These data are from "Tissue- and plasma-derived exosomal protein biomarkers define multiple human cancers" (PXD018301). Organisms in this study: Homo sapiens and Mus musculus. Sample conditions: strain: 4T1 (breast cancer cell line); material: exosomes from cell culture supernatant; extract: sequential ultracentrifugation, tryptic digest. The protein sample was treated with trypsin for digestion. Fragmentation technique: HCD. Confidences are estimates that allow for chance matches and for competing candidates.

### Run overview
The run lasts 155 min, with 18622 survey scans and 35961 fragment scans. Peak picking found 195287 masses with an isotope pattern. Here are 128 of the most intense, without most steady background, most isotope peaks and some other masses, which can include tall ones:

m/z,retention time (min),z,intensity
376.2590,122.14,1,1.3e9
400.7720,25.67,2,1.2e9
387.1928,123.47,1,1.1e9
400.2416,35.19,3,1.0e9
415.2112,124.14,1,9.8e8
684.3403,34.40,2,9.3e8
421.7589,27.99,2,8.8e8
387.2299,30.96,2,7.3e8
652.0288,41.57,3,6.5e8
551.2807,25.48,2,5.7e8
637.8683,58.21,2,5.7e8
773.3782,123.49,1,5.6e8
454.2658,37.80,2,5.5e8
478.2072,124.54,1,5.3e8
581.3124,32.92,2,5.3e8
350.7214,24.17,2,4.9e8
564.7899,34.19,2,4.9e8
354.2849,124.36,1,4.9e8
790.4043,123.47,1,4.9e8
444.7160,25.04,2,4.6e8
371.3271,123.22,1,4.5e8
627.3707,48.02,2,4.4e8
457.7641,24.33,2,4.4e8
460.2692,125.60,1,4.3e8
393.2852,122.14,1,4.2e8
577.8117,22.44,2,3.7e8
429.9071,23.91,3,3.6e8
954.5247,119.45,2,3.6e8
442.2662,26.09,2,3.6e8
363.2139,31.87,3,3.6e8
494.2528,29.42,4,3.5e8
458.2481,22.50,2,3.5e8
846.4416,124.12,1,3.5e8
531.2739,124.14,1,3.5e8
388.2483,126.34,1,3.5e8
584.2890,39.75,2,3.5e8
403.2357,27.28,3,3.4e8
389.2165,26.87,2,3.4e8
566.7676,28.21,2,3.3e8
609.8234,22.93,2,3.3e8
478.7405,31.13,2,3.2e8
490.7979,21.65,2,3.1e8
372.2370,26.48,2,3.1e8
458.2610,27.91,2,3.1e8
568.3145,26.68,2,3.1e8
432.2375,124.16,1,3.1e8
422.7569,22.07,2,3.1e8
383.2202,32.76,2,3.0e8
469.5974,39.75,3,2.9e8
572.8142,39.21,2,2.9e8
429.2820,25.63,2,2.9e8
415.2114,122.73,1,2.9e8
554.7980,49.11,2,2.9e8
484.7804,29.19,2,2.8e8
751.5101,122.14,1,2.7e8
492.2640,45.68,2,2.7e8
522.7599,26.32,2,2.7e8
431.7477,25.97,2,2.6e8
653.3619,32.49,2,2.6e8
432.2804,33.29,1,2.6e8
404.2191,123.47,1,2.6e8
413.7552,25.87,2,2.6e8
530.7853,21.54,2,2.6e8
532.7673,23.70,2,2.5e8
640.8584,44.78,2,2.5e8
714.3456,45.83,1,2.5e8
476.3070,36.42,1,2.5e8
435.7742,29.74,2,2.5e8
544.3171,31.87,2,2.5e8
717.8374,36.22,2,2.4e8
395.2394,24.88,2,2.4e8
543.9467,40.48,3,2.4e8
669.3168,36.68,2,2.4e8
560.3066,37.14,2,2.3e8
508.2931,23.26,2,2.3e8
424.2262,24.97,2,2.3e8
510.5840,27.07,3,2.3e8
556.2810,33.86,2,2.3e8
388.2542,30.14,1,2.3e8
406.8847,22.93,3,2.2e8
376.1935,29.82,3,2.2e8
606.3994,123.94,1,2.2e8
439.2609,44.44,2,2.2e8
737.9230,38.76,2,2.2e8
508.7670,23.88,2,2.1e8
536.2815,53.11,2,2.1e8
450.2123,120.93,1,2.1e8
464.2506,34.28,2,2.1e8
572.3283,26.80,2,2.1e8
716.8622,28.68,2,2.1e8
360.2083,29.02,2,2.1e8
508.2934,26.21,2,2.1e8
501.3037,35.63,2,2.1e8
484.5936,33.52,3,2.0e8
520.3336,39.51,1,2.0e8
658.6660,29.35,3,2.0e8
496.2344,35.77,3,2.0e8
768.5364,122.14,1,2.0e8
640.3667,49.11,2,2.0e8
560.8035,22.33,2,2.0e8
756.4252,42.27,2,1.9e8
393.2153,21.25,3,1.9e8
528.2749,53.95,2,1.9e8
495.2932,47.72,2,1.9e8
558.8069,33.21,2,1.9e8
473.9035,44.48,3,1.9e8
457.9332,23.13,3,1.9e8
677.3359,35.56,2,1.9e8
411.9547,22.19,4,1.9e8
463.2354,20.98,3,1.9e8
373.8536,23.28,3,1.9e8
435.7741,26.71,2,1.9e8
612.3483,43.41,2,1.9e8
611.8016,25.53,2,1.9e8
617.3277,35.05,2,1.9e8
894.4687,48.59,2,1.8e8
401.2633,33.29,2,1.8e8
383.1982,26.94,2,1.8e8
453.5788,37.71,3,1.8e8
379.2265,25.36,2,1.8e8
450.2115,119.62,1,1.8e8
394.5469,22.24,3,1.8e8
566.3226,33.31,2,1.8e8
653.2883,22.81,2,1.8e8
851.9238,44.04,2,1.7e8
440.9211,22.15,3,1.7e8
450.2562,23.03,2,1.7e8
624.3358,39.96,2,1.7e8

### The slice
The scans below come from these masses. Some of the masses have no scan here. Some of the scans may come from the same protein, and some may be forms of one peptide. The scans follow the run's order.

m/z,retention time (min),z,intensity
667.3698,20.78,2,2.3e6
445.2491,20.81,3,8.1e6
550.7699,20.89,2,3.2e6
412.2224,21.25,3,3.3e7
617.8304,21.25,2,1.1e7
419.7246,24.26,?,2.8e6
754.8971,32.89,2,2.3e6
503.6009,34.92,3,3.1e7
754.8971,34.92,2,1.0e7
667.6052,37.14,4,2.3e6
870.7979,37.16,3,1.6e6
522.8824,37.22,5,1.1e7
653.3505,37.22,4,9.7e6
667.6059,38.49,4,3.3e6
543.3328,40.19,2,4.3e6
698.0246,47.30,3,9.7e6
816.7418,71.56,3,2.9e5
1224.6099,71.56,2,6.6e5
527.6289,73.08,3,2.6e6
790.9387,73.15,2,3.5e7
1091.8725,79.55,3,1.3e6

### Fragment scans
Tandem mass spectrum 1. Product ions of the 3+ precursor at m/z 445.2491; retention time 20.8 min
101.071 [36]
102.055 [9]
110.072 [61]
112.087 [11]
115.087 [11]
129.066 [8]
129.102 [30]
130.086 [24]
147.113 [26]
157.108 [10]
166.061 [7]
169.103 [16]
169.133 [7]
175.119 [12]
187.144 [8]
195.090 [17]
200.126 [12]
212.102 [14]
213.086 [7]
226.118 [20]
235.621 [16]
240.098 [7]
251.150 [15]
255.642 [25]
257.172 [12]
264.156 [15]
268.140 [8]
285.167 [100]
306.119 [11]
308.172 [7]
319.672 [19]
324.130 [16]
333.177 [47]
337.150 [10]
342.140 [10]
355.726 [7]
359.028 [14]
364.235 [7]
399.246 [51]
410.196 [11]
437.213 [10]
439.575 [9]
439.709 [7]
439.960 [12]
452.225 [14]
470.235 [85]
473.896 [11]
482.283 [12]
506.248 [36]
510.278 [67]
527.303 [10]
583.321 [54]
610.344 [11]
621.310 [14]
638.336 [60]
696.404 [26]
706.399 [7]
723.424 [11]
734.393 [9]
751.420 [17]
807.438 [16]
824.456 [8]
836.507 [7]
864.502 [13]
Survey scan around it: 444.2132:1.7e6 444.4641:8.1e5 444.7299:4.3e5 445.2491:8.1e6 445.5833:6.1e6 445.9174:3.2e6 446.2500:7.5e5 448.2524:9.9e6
What each peak is:
147.113	y1+
333.177	y3+
470.235	y4+
235.621	y4++
583.321	y5+
696.404	y6+
824.456	y7+
285.167	b2+
510.278	b4+
255.642	b4++
638.336	b5+
319.672	b5++
751.420	b6+
864.502	b7+
129.102	y1-H2O+
130.086	y1-NH3+
452.225	y4-H2O+
807.438	y7-NH3+
268.140	b2-NH3+
621.310	b5-NH3+
734.393	b6-NH3+
257.172	a2+
482.283	a4+
610.344	a5+
723.424	a6+
836.507	a7+
439.575	precursor-NH3+++
226.118	internal QP
251.150	internal IH
306.119	internal HGE-H2O
308.172	internal IHG
324.130	internal HGE
364.235	internal IIH
437.213	internal IHGE
101.071	imm. Q
102.055	imm. E
110.072	imm. H
112.087	imm. R-NH3
Proposed sequence: RQPQQIIHGEK
Assignment confidence: secure

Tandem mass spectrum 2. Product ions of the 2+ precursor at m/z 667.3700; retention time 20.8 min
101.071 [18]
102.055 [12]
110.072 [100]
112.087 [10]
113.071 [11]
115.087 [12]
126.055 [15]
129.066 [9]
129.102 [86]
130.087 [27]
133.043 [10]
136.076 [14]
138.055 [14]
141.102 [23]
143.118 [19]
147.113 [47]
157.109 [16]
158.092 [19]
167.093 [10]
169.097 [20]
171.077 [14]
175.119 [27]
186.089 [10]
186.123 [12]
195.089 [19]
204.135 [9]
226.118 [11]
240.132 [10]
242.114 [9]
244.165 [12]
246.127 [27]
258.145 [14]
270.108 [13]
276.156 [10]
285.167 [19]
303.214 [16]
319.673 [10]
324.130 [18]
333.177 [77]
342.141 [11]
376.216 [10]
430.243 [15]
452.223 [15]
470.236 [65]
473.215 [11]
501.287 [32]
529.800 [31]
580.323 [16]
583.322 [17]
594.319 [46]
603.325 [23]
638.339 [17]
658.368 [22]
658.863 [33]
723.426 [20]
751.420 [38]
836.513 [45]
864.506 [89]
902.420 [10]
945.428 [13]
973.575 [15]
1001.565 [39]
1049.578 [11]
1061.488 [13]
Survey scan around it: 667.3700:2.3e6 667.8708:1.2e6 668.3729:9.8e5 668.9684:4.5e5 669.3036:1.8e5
The same neutral mass as scan 1, in a different charge state and at about the same time. Shared peaks include scan 1's b5+, b5++, b6+, b7+, y1+, y3+, y4+ and y5+.
What each peak is:
147.113	y1+
276.156	y2+
333.177	y3+
470.236	y4+
583.322	y5+
1049.578	y9+
285.167	b2+
638.339	b5+
319.673	b5++
751.420	b6+
376.216	b6++
864.506	b7+
1001.565	b8+
501.287	b8++
529.800	b9++
594.319	b10++
129.102	y1-H2O+
130.087	y1-NH3+
258.145	y2-H2O+
452.223	y4-H2O+
580.323	y10-H2O++
723.426	a6+
836.513	a7+
973.575	a8+
658.368	precursor-H2O++
658.863	precursor-NH3++
167.093	internal HG-CO
195.089	internal HG
226.118	internal QP
324.130	internal HGE
101.071	imm. Q
102.055	imm. E
110.072	imm. H
112.087	imm. R-NH3
Proposed sequence: RQPQQIIHGEK
Assignment confidence: secure

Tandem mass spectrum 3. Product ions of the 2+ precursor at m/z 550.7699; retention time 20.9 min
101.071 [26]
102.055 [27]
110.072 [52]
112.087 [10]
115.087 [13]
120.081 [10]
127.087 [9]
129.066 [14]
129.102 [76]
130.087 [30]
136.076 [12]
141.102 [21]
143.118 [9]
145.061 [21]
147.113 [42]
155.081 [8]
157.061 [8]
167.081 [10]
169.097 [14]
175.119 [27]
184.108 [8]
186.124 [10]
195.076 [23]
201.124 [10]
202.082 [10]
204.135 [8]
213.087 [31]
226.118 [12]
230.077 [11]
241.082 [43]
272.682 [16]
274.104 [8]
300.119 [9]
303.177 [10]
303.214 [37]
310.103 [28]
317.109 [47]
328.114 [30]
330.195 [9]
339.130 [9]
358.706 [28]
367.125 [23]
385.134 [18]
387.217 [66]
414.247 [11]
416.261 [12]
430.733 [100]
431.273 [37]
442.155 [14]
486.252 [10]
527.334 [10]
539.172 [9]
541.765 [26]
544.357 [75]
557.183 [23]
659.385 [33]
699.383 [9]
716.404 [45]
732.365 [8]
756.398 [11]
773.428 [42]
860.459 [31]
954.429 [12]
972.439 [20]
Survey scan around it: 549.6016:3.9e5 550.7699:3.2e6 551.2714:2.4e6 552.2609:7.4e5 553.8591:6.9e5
What each peak is:
147.113	y1+
303.214	y2+
431.273	y3+
544.357	y4+
659.385	y5+
330.195	y5++
716.404	y6+
358.706	y6++
773.428	y7+
387.217	y7++
860.459	y8+
430.733	y8++
241.082	b2+
328.114	b3+
385.134	b4+
442.155	b5+
557.183	b6+
954.429	b9+
129.102	y1-H2O+
130.087	y1-NH3+
414.247	y3-NH3+
527.334	y4-NH3+
699.383	y6-NH3+
756.398	y7-NH3+
486.252	y9-H2O++
310.103	b3-H2O+
367.125	b4-H2O+
539.172	b6-H2O+
213.087	a2+
300.119	a3+
541.765	precursor-H2O++
145.061	internal SG
202.082	internal SGG
230.077	internal GGD
274.104	internal ESG
317.109	internal SGGD
101.071	imm. Q
102.055	imm. E
112.087	imm. R-NH3
Proposed sequence: [-17.0265]-QESGGDLQRK
Assignment confidence: secure

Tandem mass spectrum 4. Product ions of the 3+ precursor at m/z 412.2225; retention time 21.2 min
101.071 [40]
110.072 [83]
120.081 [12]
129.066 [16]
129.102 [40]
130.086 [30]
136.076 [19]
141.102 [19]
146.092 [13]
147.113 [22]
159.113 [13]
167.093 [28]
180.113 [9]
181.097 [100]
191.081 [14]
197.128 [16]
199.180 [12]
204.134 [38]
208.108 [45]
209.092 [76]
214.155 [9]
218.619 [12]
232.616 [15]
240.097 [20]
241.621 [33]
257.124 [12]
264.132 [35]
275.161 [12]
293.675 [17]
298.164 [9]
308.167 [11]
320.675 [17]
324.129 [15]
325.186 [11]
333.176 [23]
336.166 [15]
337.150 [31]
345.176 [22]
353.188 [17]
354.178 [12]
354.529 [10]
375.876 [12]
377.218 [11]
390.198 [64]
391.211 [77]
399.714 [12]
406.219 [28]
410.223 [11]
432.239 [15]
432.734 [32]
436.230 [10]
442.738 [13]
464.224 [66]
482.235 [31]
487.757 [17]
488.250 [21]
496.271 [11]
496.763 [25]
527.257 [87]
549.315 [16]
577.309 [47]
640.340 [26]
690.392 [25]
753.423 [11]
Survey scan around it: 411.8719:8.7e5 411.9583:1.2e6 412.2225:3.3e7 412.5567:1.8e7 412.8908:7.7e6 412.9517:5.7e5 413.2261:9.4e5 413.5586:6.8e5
What each peak is:
147.113	y1+
333.176	y2+
167.093	y2++
390.198	y3+
527.257	y4+
264.132	y4++
640.340	y5+
320.675	y5++
753.423	y6+
377.218	y6++
354.178	b3+
482.235	b4+
129.102	y1-H2O+
130.086	y1-NH3+
432.239	y7-H2O++
432.734	y7-NH3++
496.271	y8-H2O++
496.763	y8-NH3++
208.108	b2-H2O+
209.092	b2-NH3+
336.166	b3-H2O+
337.150	b3-NH3+
464.224	b4-H2O+
577.309	b5-H2O+
690.392	b6-H2O+
442.738	b8-H2O++
101.071	a1+
406.219	precursor-H2O+++
257.124	internal QQ
110.072	imm. H
Proposed sequence: QPQQIIHGE[+57.0215]K
Assignment confidence: favoured
Alternatives: QPQQIIH[+57.0215]GEK (outside chance)

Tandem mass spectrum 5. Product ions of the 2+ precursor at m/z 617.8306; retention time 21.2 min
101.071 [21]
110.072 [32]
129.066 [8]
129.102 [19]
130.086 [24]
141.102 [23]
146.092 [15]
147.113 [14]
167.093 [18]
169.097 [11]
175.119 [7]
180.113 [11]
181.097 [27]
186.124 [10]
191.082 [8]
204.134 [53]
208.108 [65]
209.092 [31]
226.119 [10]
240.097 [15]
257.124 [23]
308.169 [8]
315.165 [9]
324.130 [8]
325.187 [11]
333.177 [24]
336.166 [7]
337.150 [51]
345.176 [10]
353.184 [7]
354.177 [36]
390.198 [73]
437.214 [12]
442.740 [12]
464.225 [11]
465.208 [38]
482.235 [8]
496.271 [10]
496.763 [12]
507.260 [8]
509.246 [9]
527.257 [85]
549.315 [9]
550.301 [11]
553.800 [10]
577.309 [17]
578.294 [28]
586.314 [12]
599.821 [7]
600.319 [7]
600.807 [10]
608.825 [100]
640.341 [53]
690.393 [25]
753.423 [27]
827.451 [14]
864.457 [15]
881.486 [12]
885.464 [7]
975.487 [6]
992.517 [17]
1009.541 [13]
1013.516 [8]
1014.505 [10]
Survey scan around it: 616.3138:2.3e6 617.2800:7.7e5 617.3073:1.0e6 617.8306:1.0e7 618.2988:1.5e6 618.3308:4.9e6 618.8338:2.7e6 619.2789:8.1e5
What each peak is:
147.113	y1+
333.177	y2+
390.198	y3+
527.257	y4+
640.341	y5+
753.423	y6+
881.486	y7+
1009.541	y8+
553.800	y9++
226.119	b2+
354.177	b3+
482.235	b4+
129.102	y1-H2O+
130.086	y1-NH3+
315.165	y2-H2O+
509.246	y4-H2O+
864.457	y7-NH3+
992.517	y8-NH3+
496.271	y8-H2O++
496.763	y8-NH3++
208.108	b2-H2O+
209.092	b2-NH3+
336.166	b3-H2O+
337.150	b3-NH3+
464.225	b4-H2O+
465.208	b4-NH3+
577.309	b5-H2O+
578.294	b5-NH3+
690.393	b6-H2O+
827.451	b7-H2O+
885.464	b8-NH3+
442.740	b8-H2O++
101.071	a1+
608.825	precursor-H2O++
257.124	internal QQ
308.169	internal IHG
110.072	imm. H
Proposed sequence: QPQQIIHGE[+57.0215]K
Assignment confidence: uncertain
Alternatives: QPQQIIHGEK[+57.0215] (outside chance)

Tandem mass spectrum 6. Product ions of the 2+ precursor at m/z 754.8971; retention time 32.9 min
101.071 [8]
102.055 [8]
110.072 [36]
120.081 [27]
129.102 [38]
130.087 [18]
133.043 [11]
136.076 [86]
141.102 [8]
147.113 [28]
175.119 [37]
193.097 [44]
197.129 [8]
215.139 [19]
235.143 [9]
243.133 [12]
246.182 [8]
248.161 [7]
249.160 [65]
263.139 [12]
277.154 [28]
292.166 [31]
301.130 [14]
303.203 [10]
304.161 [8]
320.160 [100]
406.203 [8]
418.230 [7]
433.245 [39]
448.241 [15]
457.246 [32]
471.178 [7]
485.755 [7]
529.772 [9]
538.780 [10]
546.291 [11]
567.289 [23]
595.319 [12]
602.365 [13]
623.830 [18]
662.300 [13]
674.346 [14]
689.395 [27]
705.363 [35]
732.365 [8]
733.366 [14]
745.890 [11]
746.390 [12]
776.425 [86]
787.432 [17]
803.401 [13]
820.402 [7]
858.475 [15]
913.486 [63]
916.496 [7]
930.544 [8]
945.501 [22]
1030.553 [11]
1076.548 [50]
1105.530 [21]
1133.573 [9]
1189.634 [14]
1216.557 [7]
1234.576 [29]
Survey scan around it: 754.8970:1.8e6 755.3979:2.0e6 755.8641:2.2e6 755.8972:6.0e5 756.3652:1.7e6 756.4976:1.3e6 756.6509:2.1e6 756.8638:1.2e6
What each peak is: none
Proposed sequence: no peptide assigned

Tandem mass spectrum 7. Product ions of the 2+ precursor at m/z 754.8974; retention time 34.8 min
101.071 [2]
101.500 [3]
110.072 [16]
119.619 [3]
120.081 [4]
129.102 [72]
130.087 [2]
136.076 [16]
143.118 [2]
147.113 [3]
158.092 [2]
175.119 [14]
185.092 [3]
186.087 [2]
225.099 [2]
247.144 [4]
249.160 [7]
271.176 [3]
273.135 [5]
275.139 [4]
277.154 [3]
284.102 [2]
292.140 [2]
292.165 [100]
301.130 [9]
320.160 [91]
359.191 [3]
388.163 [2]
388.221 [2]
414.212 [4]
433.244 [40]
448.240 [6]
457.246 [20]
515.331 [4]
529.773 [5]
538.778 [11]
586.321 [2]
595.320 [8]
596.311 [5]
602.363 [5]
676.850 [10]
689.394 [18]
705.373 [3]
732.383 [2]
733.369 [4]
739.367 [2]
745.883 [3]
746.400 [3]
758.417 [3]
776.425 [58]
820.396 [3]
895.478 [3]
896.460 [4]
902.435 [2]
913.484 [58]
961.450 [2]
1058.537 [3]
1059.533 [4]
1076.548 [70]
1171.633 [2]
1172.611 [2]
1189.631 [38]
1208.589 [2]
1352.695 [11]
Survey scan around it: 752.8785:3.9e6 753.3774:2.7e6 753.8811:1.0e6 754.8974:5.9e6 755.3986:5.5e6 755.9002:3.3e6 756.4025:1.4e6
What each peak is:
175.119	y1+
515.331	y5+
602.363	y6+
689.394	y7+
776.425	y8+
913.484	y9+
457.246	y9++
1076.548	y10+
538.778	y10++
1189.631	y11+
595.320	y11++
1352.695	y12+
676.850	y12++
320.160	b2+
433.244	b3+
596.311	b4+
733.369	b5+
820.396	b6+
158.092	y1-NH3+
271.176	y2-NH3+
758.417	y8-H2O+
895.478	y9-H2O+
896.460	y9-NH3+
448.240	y9-H2O++
1058.537	y10-H2O+
529.773	y10-H2O++
1172.611	y11-NH3+
129.102	a1+
292.165	a2+
705.373	a5+
225.099	internal HS
249.160	internal YI-CO
273.135	internal YH-CO
277.154	internal YI
301.130	internal YH
388.163	internal YHS
414.212	internal IYH
110.072	imm. H
136.076	imm. Y
1059.533	y10-H2O+ isotope
Proposed sequence: [+57.0215]-VYIYHSSSGGLLR
Assignment confidence: probable

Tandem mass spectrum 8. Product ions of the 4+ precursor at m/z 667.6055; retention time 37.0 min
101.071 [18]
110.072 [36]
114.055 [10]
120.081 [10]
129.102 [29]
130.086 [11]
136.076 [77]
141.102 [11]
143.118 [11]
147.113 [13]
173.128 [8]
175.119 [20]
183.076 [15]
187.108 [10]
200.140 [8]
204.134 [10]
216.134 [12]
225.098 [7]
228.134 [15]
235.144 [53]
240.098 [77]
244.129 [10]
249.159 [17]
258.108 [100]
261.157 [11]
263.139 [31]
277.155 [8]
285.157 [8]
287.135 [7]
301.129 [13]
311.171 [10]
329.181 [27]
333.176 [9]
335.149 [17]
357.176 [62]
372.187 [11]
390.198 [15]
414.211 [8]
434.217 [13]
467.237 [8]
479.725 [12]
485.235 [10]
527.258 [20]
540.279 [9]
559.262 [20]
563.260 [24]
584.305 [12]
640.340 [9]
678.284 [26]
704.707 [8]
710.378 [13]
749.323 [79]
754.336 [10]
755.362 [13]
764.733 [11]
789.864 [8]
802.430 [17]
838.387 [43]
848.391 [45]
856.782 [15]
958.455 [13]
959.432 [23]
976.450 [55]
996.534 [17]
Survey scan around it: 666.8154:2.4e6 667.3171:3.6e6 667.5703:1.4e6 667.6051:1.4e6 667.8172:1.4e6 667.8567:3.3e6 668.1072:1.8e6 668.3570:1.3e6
What each peak is:
147.113	y1+
333.176	y2+
390.198	y3+
527.258	y4+
640.340	y5+
996.534	y18++
710.378	y19+++
764.733	y20+++
802.430	y21+++
856.782	y22+++
263.139	b2+
129.102	y1-H2O+
130.086	y1-NH3+
372.187	y3-H2O+
976.450	b9-H2O+
235.144	a2+
228.134	internal GGL
414.211	internal IYH
101.071	imm. Q
110.072	imm. H
136.076	imm. Y
Proposed sequence: VYIYHSSSGGLLRQPQQIIHGE[+57.0215]K
Assignment confidence: outside chance
Alternatives: VYIYHSSSGGLLRQPQQIIH[+57.0215]GEK (outside chance)

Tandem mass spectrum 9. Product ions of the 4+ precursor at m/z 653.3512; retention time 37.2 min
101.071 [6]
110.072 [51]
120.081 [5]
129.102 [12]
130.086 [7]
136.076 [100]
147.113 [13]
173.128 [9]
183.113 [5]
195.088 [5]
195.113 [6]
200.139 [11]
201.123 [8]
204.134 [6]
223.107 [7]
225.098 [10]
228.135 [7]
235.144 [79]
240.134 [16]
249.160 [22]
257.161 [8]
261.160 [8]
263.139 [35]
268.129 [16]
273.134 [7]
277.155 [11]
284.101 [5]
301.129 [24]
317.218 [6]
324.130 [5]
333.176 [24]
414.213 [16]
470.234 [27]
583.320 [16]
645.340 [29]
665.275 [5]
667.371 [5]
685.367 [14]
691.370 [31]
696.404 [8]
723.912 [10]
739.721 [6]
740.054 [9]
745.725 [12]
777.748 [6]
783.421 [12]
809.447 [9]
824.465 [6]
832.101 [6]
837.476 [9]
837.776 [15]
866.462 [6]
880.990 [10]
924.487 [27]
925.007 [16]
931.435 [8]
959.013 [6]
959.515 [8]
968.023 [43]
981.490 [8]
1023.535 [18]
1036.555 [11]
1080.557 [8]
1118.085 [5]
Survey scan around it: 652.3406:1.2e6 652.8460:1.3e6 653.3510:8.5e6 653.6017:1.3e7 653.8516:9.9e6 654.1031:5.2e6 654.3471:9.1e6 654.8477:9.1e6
Relative to scan 1, the neutral mass is about 1276.65 Da heavier. Recurring here: that scan's y1+, y3+, y4+, y5+, y6+ and y7+.
What each peak is:
147.113	y1+
333.176	y3+
470.234	y4+
583.320	y5+
195.113	y5+++
696.404	y6+
824.465	y7+
667.371	y11++
723.912	y12++
837.476	y15++
880.990	y16++
968.023	y18++
1036.555	y19++
691.370	y19+++
1118.085	y20++
745.725	y20+++
783.421	y21+++
837.776	y22+++
263.139	b2+
129.102	y1-H2O+
130.086	y1-NH3+
959.013	y18-H2O++
959.515	y18-NH3++
235.144	a2+
195.088	internal HG
225.098	internal HS
228.135	internal GGL
249.160	internal YI-CO
273.134	internal YH-CO
277.155	internal YI
301.129	internal YH
324.130	internal HGE
414.213	internal IYH
101.071	imm. Q
110.072	imm. H
136.076	imm. Y
Proposed sequence: VYIYHSSSGGLLRQPQQIIHGEK
Assignment confidence: secure

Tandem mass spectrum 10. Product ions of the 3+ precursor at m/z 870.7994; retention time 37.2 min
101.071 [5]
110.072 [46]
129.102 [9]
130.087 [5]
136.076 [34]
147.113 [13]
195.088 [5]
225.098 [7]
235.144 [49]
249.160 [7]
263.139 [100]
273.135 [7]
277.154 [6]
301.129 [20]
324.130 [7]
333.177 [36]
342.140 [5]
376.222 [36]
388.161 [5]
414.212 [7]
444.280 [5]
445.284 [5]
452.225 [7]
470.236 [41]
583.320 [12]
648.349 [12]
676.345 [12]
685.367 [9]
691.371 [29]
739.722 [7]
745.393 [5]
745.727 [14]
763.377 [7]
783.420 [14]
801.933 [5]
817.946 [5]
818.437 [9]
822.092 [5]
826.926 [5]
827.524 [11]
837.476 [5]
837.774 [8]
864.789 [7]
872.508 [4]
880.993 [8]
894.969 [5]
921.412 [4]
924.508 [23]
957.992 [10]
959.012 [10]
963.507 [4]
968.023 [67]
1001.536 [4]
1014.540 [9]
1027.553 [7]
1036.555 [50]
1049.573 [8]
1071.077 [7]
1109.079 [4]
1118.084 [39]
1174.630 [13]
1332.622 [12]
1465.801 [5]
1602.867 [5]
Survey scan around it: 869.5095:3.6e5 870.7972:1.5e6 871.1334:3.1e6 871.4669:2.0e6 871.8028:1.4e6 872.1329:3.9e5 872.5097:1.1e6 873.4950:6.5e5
Same neutral mass as scan 9, at another charge and at about the same time. Shared peaks include scan 9's y15++, y16++, y18++, y19++, y20++, y20+++, y21+++ and y22+++.
What each peak is:
147.113	y1+
333.177	y3+
470.236	y4+
583.320	y5+
1049.573	y9+
837.476	y15++
880.993	y16++
924.508	y17++
968.023	y18++
1036.555	y19++
1118.084	y20++
745.727	y20+++
1174.630	y21++
783.420	y21+++
837.774	y22+++
263.139	b2+
376.222	b3+
676.345	b5+
763.377	b6+
957.992	b17++
1014.540	b18++
1071.077	b19++
129.102	y1-H2O+
130.087	y1-NH3+
452.225	y4-H2O+
959.012	y18-H2O++
1027.553	y19-H2O++
1109.079	y20-H2O++
235.144	a2+
648.349	a5+
864.789	precursor-H2O+++
195.088	internal HG
225.098	internal HS
249.160	internal YI-CO
273.135	internal YH-CO
277.154	internal YI
301.129	internal YH
324.130	internal HGE
388.161	internal YHS
414.212	internal IYH
101.071	imm. Q
110.072	imm. H
136.076	imm. Y
Proposed sequence: VYIYHSSSGGLLRQPQQIIHGEK
Assignment confidence: secure

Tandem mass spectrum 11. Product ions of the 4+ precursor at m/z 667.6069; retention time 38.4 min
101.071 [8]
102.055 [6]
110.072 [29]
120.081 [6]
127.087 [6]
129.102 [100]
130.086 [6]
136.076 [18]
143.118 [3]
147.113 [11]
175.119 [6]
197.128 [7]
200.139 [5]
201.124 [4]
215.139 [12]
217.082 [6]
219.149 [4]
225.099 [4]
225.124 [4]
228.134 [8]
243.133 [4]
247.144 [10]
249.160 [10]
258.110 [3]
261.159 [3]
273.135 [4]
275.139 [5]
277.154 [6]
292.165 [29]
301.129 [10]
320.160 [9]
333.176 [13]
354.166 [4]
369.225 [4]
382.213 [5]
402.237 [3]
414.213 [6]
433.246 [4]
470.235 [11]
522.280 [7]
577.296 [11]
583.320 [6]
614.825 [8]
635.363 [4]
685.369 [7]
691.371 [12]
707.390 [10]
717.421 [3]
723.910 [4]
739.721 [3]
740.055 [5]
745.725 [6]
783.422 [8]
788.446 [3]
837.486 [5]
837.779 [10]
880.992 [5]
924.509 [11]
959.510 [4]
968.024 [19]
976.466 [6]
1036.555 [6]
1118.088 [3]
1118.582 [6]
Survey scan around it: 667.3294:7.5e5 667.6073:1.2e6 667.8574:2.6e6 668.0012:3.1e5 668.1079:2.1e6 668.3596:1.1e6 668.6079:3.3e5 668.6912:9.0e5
Against scan 10, the neutral mass is about 57.02 Da heavier. The peaks in common include that scan's y16++, y17++, y18++, y19++, y20++, y20+++, y21+++ and y22+++. Shifted by that mass: scan 10's b2+ to 320.160, b3+ to 433.246.
What each peak is:
147.113	y1+
333.176	y3+
470.235	y4+
583.320	y5+
292.165	y5++
723.910	y12++
880.992	y16++
924.509	y17++
968.024	y18++
1036.555	y19++
691.371	y19+++
1118.088	y20++
745.725	y20+++
783.422	y21+++
837.779	y22+++
320.160	b2+
433.246	b3+
130.086	y1-NH3+
959.510	y18-NH3++
129.102	a1+
225.099	internal HS
228.134	internal GGL
249.160	internal YI-CO
273.135	internal YH-CO
277.154	internal YI
301.129	internal YH
414.213	internal IYH
101.071	imm. Q
102.055	imm. E
110.072	imm. H
136.076	imm. Y
1118.582	y20++ isotope
Proposed sequence: [+57.0215]-VYIYHSSSGGLLRQPQQIIHGEK
Assignment confidence: probable

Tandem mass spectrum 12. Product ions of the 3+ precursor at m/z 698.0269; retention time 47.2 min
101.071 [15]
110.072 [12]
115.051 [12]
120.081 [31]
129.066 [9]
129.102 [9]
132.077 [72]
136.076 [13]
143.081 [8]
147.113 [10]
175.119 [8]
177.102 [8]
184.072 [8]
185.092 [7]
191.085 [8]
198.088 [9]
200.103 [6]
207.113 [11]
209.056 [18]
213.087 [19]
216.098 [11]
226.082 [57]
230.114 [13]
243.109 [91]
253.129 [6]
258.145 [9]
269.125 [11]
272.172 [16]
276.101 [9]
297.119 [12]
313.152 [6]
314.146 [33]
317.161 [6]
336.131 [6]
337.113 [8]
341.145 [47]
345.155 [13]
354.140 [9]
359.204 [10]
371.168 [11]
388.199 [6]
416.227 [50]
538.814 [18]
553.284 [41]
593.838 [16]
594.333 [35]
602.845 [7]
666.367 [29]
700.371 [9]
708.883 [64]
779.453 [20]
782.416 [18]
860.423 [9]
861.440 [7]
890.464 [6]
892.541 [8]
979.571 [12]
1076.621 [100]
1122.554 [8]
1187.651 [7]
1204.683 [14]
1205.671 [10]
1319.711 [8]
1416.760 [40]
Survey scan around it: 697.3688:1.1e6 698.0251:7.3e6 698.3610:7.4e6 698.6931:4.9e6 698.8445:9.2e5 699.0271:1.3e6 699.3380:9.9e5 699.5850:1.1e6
What each peak is:
175.119	y1+
359.204	y3+
416.227	y4+
553.284	y5+
666.367	y6+
779.453	y7+
892.541	y8+
979.571	y9+
1076.621	y10+
538.814	y10++
1204.683	y11+
602.845	y11++
1319.711	y12+
1416.760	y13+
708.883	y13++
782.416	y14++
243.109	b2+
314.146	b3+
371.168	b4+
200.103	y4-NH3++
1187.651	y11-NH3+
593.838	y11-H2O++
594.333	y11-NH3++
700.371	y13-NH3++
226.082	b2-NH3+
297.119	b3-NH3+
354.140	b4-NH3+
129.066	internal AG
185.092	internal PS
198.088	internal GAS-H2O
213.087	internal PD
216.098	internal GAS
313.152	internal QPS
341.145	internal PDQ
101.071	imm. Q
110.072	imm. H
120.081	imm. F
Proposed sequence: NQAGASFPDQPSLLLHGPSR
Assignment confidence: secure

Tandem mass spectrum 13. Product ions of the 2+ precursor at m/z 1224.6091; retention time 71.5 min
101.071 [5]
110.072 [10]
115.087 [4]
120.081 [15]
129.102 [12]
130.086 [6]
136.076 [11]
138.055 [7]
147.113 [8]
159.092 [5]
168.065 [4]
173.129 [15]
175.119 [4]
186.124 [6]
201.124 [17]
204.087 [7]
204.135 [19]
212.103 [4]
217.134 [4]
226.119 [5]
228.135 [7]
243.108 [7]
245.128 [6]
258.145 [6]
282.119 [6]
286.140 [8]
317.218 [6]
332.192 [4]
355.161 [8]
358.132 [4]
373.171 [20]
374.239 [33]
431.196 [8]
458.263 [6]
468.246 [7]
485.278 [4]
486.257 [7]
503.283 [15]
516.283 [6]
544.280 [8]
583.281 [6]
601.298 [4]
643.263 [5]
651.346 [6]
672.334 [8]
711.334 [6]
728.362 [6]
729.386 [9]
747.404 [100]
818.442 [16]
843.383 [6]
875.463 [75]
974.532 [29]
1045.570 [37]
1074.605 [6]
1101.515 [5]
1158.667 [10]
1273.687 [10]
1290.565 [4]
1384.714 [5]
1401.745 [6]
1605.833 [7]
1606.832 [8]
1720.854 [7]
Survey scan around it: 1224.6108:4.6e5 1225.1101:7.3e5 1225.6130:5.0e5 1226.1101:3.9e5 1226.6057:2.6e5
What each peak is:
147.113	y1+
204.135	y2+
317.218	y3+
374.239	y4+
503.283	y5+
747.404	y7+
818.442	y8+
875.463	y9+
974.532	y10+
1045.570	y11+
1273.687	y13+
1401.745	y14+
1605.833	y16+
1720.854	y17+
201.124	b2+
258.145	b3+
373.171	b4+
486.257	b5+
728.362	b7+
843.383	b8+
1290.565	b12+
129.102	y1-H2O+
130.086	y1-NH3+
186.124	y2-H2O+
485.278	y5-H2O+
1384.714	y14-NH3+
355.161	b4-H2O+
468.246	b5-H2O+
711.334	b7-NH3+
173.129	a2+
458.263	a5+
217.134	internal PF-CO
226.119	internal GAP
228.135	internal IN
243.108	internal NQ
245.128	internal PF
286.140	internal IGD
431.196	internal PFEG
544.280	internal PFEGL
601.298	internal PFEGLG
101.071	imm. Q
120.081	imm. F
1606.832	y16+ isotope
Proposed sequence: SIGDINQDGFQDIAVGAPFEGLGK
Assignment confidence: secure

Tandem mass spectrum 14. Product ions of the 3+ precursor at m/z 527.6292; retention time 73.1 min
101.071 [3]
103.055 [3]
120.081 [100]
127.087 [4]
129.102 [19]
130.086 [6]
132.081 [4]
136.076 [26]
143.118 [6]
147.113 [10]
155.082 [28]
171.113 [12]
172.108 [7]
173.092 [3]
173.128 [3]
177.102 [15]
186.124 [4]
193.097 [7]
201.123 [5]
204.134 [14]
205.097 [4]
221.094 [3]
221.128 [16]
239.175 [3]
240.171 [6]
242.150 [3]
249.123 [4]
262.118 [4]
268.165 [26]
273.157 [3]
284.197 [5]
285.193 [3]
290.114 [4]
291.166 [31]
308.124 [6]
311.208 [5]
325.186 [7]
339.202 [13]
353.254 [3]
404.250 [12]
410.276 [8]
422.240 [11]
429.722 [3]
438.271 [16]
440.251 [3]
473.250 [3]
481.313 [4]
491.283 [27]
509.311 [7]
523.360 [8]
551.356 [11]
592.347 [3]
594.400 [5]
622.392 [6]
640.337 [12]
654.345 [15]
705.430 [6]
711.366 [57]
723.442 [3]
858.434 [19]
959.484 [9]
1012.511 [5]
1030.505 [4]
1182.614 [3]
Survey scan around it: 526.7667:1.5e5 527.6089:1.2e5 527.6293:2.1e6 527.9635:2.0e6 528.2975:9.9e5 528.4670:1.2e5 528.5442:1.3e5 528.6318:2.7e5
What each peak is:
147.113	y1+
204.134	y2+
291.166	y3+
404.250	y4+
491.283	y5+
654.345	y6+
711.366	y7+
858.434	y8+
429.722	y8++
959.484	y9+
171.113	b2+
284.197	b3+
438.271	b5+
551.356	b6+
622.392	b7+
723.442	b8+
129.102	y1-H2O+
130.086	y1-NH3+
186.124	y2-H2O+
273.157	y3-H2O+
1012.511	y10-H2O+
1182.614	y12-H2O+
640.337	y13-H2O++
705.430	b8-H2O+
143.118	a2+
410.276	a5+
523.360	a6+
594.400	a7+
127.087	internal PG-CO
155.082	internal PG
173.092	internal AT
173.128	internal SL-CO
177.102	internal FG-CO
201.123	internal SL
205.097	internal FG
221.128	internal TF-CO
242.150	internal GLA
249.123	internal TF
268.165	internal GLP
290.114	internal GYS-H2O
308.124	internal GYS
325.186	internal GLPG
339.202	internal PGLA
440.251	internal PGLAT
120.081	imm. F
136.076	imm. Y
Proposed sequence: LGLPGLATFGYSLSGK
Assignment confidence: secure

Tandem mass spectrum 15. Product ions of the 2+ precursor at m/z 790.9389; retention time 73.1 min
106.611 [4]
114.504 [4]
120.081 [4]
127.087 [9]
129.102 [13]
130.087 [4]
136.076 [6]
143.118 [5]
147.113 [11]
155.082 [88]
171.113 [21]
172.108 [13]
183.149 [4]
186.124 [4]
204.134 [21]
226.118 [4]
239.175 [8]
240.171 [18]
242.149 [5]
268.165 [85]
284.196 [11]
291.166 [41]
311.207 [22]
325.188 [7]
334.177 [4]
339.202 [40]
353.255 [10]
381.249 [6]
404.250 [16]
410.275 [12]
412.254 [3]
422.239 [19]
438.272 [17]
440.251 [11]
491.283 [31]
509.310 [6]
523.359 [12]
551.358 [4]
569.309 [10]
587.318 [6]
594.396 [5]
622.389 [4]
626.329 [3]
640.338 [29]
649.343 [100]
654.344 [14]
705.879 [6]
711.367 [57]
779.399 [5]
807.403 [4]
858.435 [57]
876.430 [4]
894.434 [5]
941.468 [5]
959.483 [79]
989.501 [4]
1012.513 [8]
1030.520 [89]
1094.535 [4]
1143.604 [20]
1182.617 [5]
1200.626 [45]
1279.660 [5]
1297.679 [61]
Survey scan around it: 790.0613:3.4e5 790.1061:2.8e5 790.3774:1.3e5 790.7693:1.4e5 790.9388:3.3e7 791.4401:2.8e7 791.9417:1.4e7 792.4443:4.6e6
The same neutral mass as scan 14, at another charge and at about the same time. Recurring here: that scan's y2+, y3+, y4+, y5+, y6+, y7+, y8+ and y9+.
What each peak is:
147.113	y1+
204.134	y2+
291.166	y3+
404.250	y4+
491.283	y5+
654.344	y6+
711.367	y7+
858.435	y8+
959.483	y9+
1030.520	y10+
1143.604	y11+
1200.626	y12+
1297.679	y13+
649.343	y13++
705.879	y14++
171.113	b2+
284.196	b3+
381.249	b4+
438.272	b5+
551.358	b6+
622.389	b7+
129.102	y1-H2O+
130.087	y1-NH3+
186.124	y2-H2O+
941.468	y9-H2O+
1012.513	y10-H2O+
1182.617	y12-H2O+
1279.660	y13-H2O+
640.338	y13-H2O++
143.118	a2+
353.255	a4+
410.275	a5+
523.359	a6+
594.396	a7+
127.087	internal PG-CO
155.082	internal PG
242.149	internal GLA
268.165	internal GLP
325.188	internal GLPG
339.202	internal PGLA
440.251	internal PGLAT
587.318	internal PGLATF
120.081	imm. F
136.076	imm. Y
Proposed sequence: LGLPGLATFGYSLSGK
Assignment confidence: secure

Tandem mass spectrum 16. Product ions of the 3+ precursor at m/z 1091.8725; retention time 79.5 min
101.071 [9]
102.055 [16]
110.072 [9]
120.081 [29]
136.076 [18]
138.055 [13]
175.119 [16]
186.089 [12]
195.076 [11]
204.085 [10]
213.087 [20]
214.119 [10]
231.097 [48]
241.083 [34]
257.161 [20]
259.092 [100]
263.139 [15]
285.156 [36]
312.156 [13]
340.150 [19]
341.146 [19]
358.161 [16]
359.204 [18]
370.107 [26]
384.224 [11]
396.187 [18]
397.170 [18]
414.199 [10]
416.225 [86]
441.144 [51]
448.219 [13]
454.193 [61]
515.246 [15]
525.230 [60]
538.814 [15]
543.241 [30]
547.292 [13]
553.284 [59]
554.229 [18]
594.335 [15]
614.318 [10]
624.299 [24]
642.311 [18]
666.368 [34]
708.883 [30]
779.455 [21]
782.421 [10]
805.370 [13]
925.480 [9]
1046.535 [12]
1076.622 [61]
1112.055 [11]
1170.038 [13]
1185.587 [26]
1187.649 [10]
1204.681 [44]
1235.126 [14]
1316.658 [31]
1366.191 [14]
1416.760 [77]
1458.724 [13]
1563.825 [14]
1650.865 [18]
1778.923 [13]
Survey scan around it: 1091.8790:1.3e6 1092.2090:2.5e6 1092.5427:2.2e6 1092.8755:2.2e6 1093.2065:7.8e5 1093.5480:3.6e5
Relative to scan 12, this peptide measures about 1181.54 Da heavier. Shared peaks include scan 12's y6+, y7+, y10+, y10++, y11+, y13+, y13++ and y14++.
What each peak is:
175.119	y1+
359.204	y3+
416.225	y4+
553.284	y5+
666.368	y6+
779.455	y7+
1076.622	y10+
538.814	y10++
1204.681	y11+
1416.760	y13+
708.883	y13++
1563.825	y14+
782.421	y14++
1650.865	y15+
1778.923	y17+
925.480	y18++
1046.535	y20++
1112.055	y21++
1185.587	y22++
1235.126	y23++
1316.658	y24++
1366.191	y25++
1458.724	y28++
259.092	b2+
358.161	b3+
543.241	b6+
642.311	b7+
805.370	b8+
1187.649	y11-NH3+
594.335	y11-NH3++
241.083	b2-H2O+
340.150	b3-H2O+
397.170	b4-H2O+
454.193	b5-H2O+
525.230	b6-H2O+
624.299	b7-H2O+
102.055	a1+
231.097	a2+
515.246	a6+
614.318	a7+
186.089	internal GGA
213.087	internal PD
214.119	internal VGG
263.139	internal VY
285.156	internal VGGA
341.146	internal PDQ
101.071	imm. Q
110.072	imm. H
120.081	imm. F
136.076	imm. Y
Proposed sequence: EEVGGAVYVFMNQAGASFPDQPSLLLHGPSR
Assignment confidence: secure

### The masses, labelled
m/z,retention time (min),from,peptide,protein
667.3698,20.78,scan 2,RQPQQIIHGEK,Itga3
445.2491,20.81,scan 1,RQPQQIIHGEK,Itga3
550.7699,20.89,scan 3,[-17.0265]-QESGGDLQRK,Itga3
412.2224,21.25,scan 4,QPQQIIHGE[+57.0215]K (uncertain),"Itga3, if the peptide is right"
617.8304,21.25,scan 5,QPQQIIHGE[+57.0215]K (uncertain),"Itga3, if the peptide is right"
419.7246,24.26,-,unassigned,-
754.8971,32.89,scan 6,unassigned,-
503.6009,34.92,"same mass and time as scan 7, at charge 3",[+57.0215]-VYIYHSSSGGLLR,Itga3
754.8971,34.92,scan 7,[+57.0215]-VYIYHSSSGGLLR,Itga3
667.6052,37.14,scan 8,VYIYHSSSGGLLRQPQQIIHGE[+57.0215]K (only a guess),"Itga3, if the peptide is right"
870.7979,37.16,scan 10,VYIYHSSSGGLLRQPQQIIHGEK,Itga3
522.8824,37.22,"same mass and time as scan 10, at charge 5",VYIYHSSSGGLLRQPQQIIHGEK,Itga3
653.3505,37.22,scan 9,VYIYHSSSGGLLRQPQQIIHGEK,Itga3
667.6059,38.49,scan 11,[+57.0215]-VYIYHSSSGGLLRQPQQIIHGEK,Itga3
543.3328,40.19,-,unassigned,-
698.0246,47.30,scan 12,NQAGASFPDQPSLLLHGPSR,Itga3
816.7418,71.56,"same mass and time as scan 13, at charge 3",SIGDINQDGFQDIAVGAPFEGLGK,Itga3
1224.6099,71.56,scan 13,SIGDINQDGFQDIAVGAPFEGLGK,Itga3
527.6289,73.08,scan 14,LGLPGLATFGYSLSGK,Itga3
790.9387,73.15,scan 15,LGLPGLATFGYSLSGK,Itga3
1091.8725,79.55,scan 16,EEVGGAVYVFMNQAGASFPDQPSLLLHGPSR,Itga3

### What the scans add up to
- Scans 1, 2, 3, 7, 9, 10, 11, 12, 13, 14, 15 and 16: 8 peptides of Integrin alpha-3 (Itga3, Q62470). These scans cover residues 287-296, 337-367 and 376-438 of its 1053 residues. Scans 4, 5 and 8 may belong here too.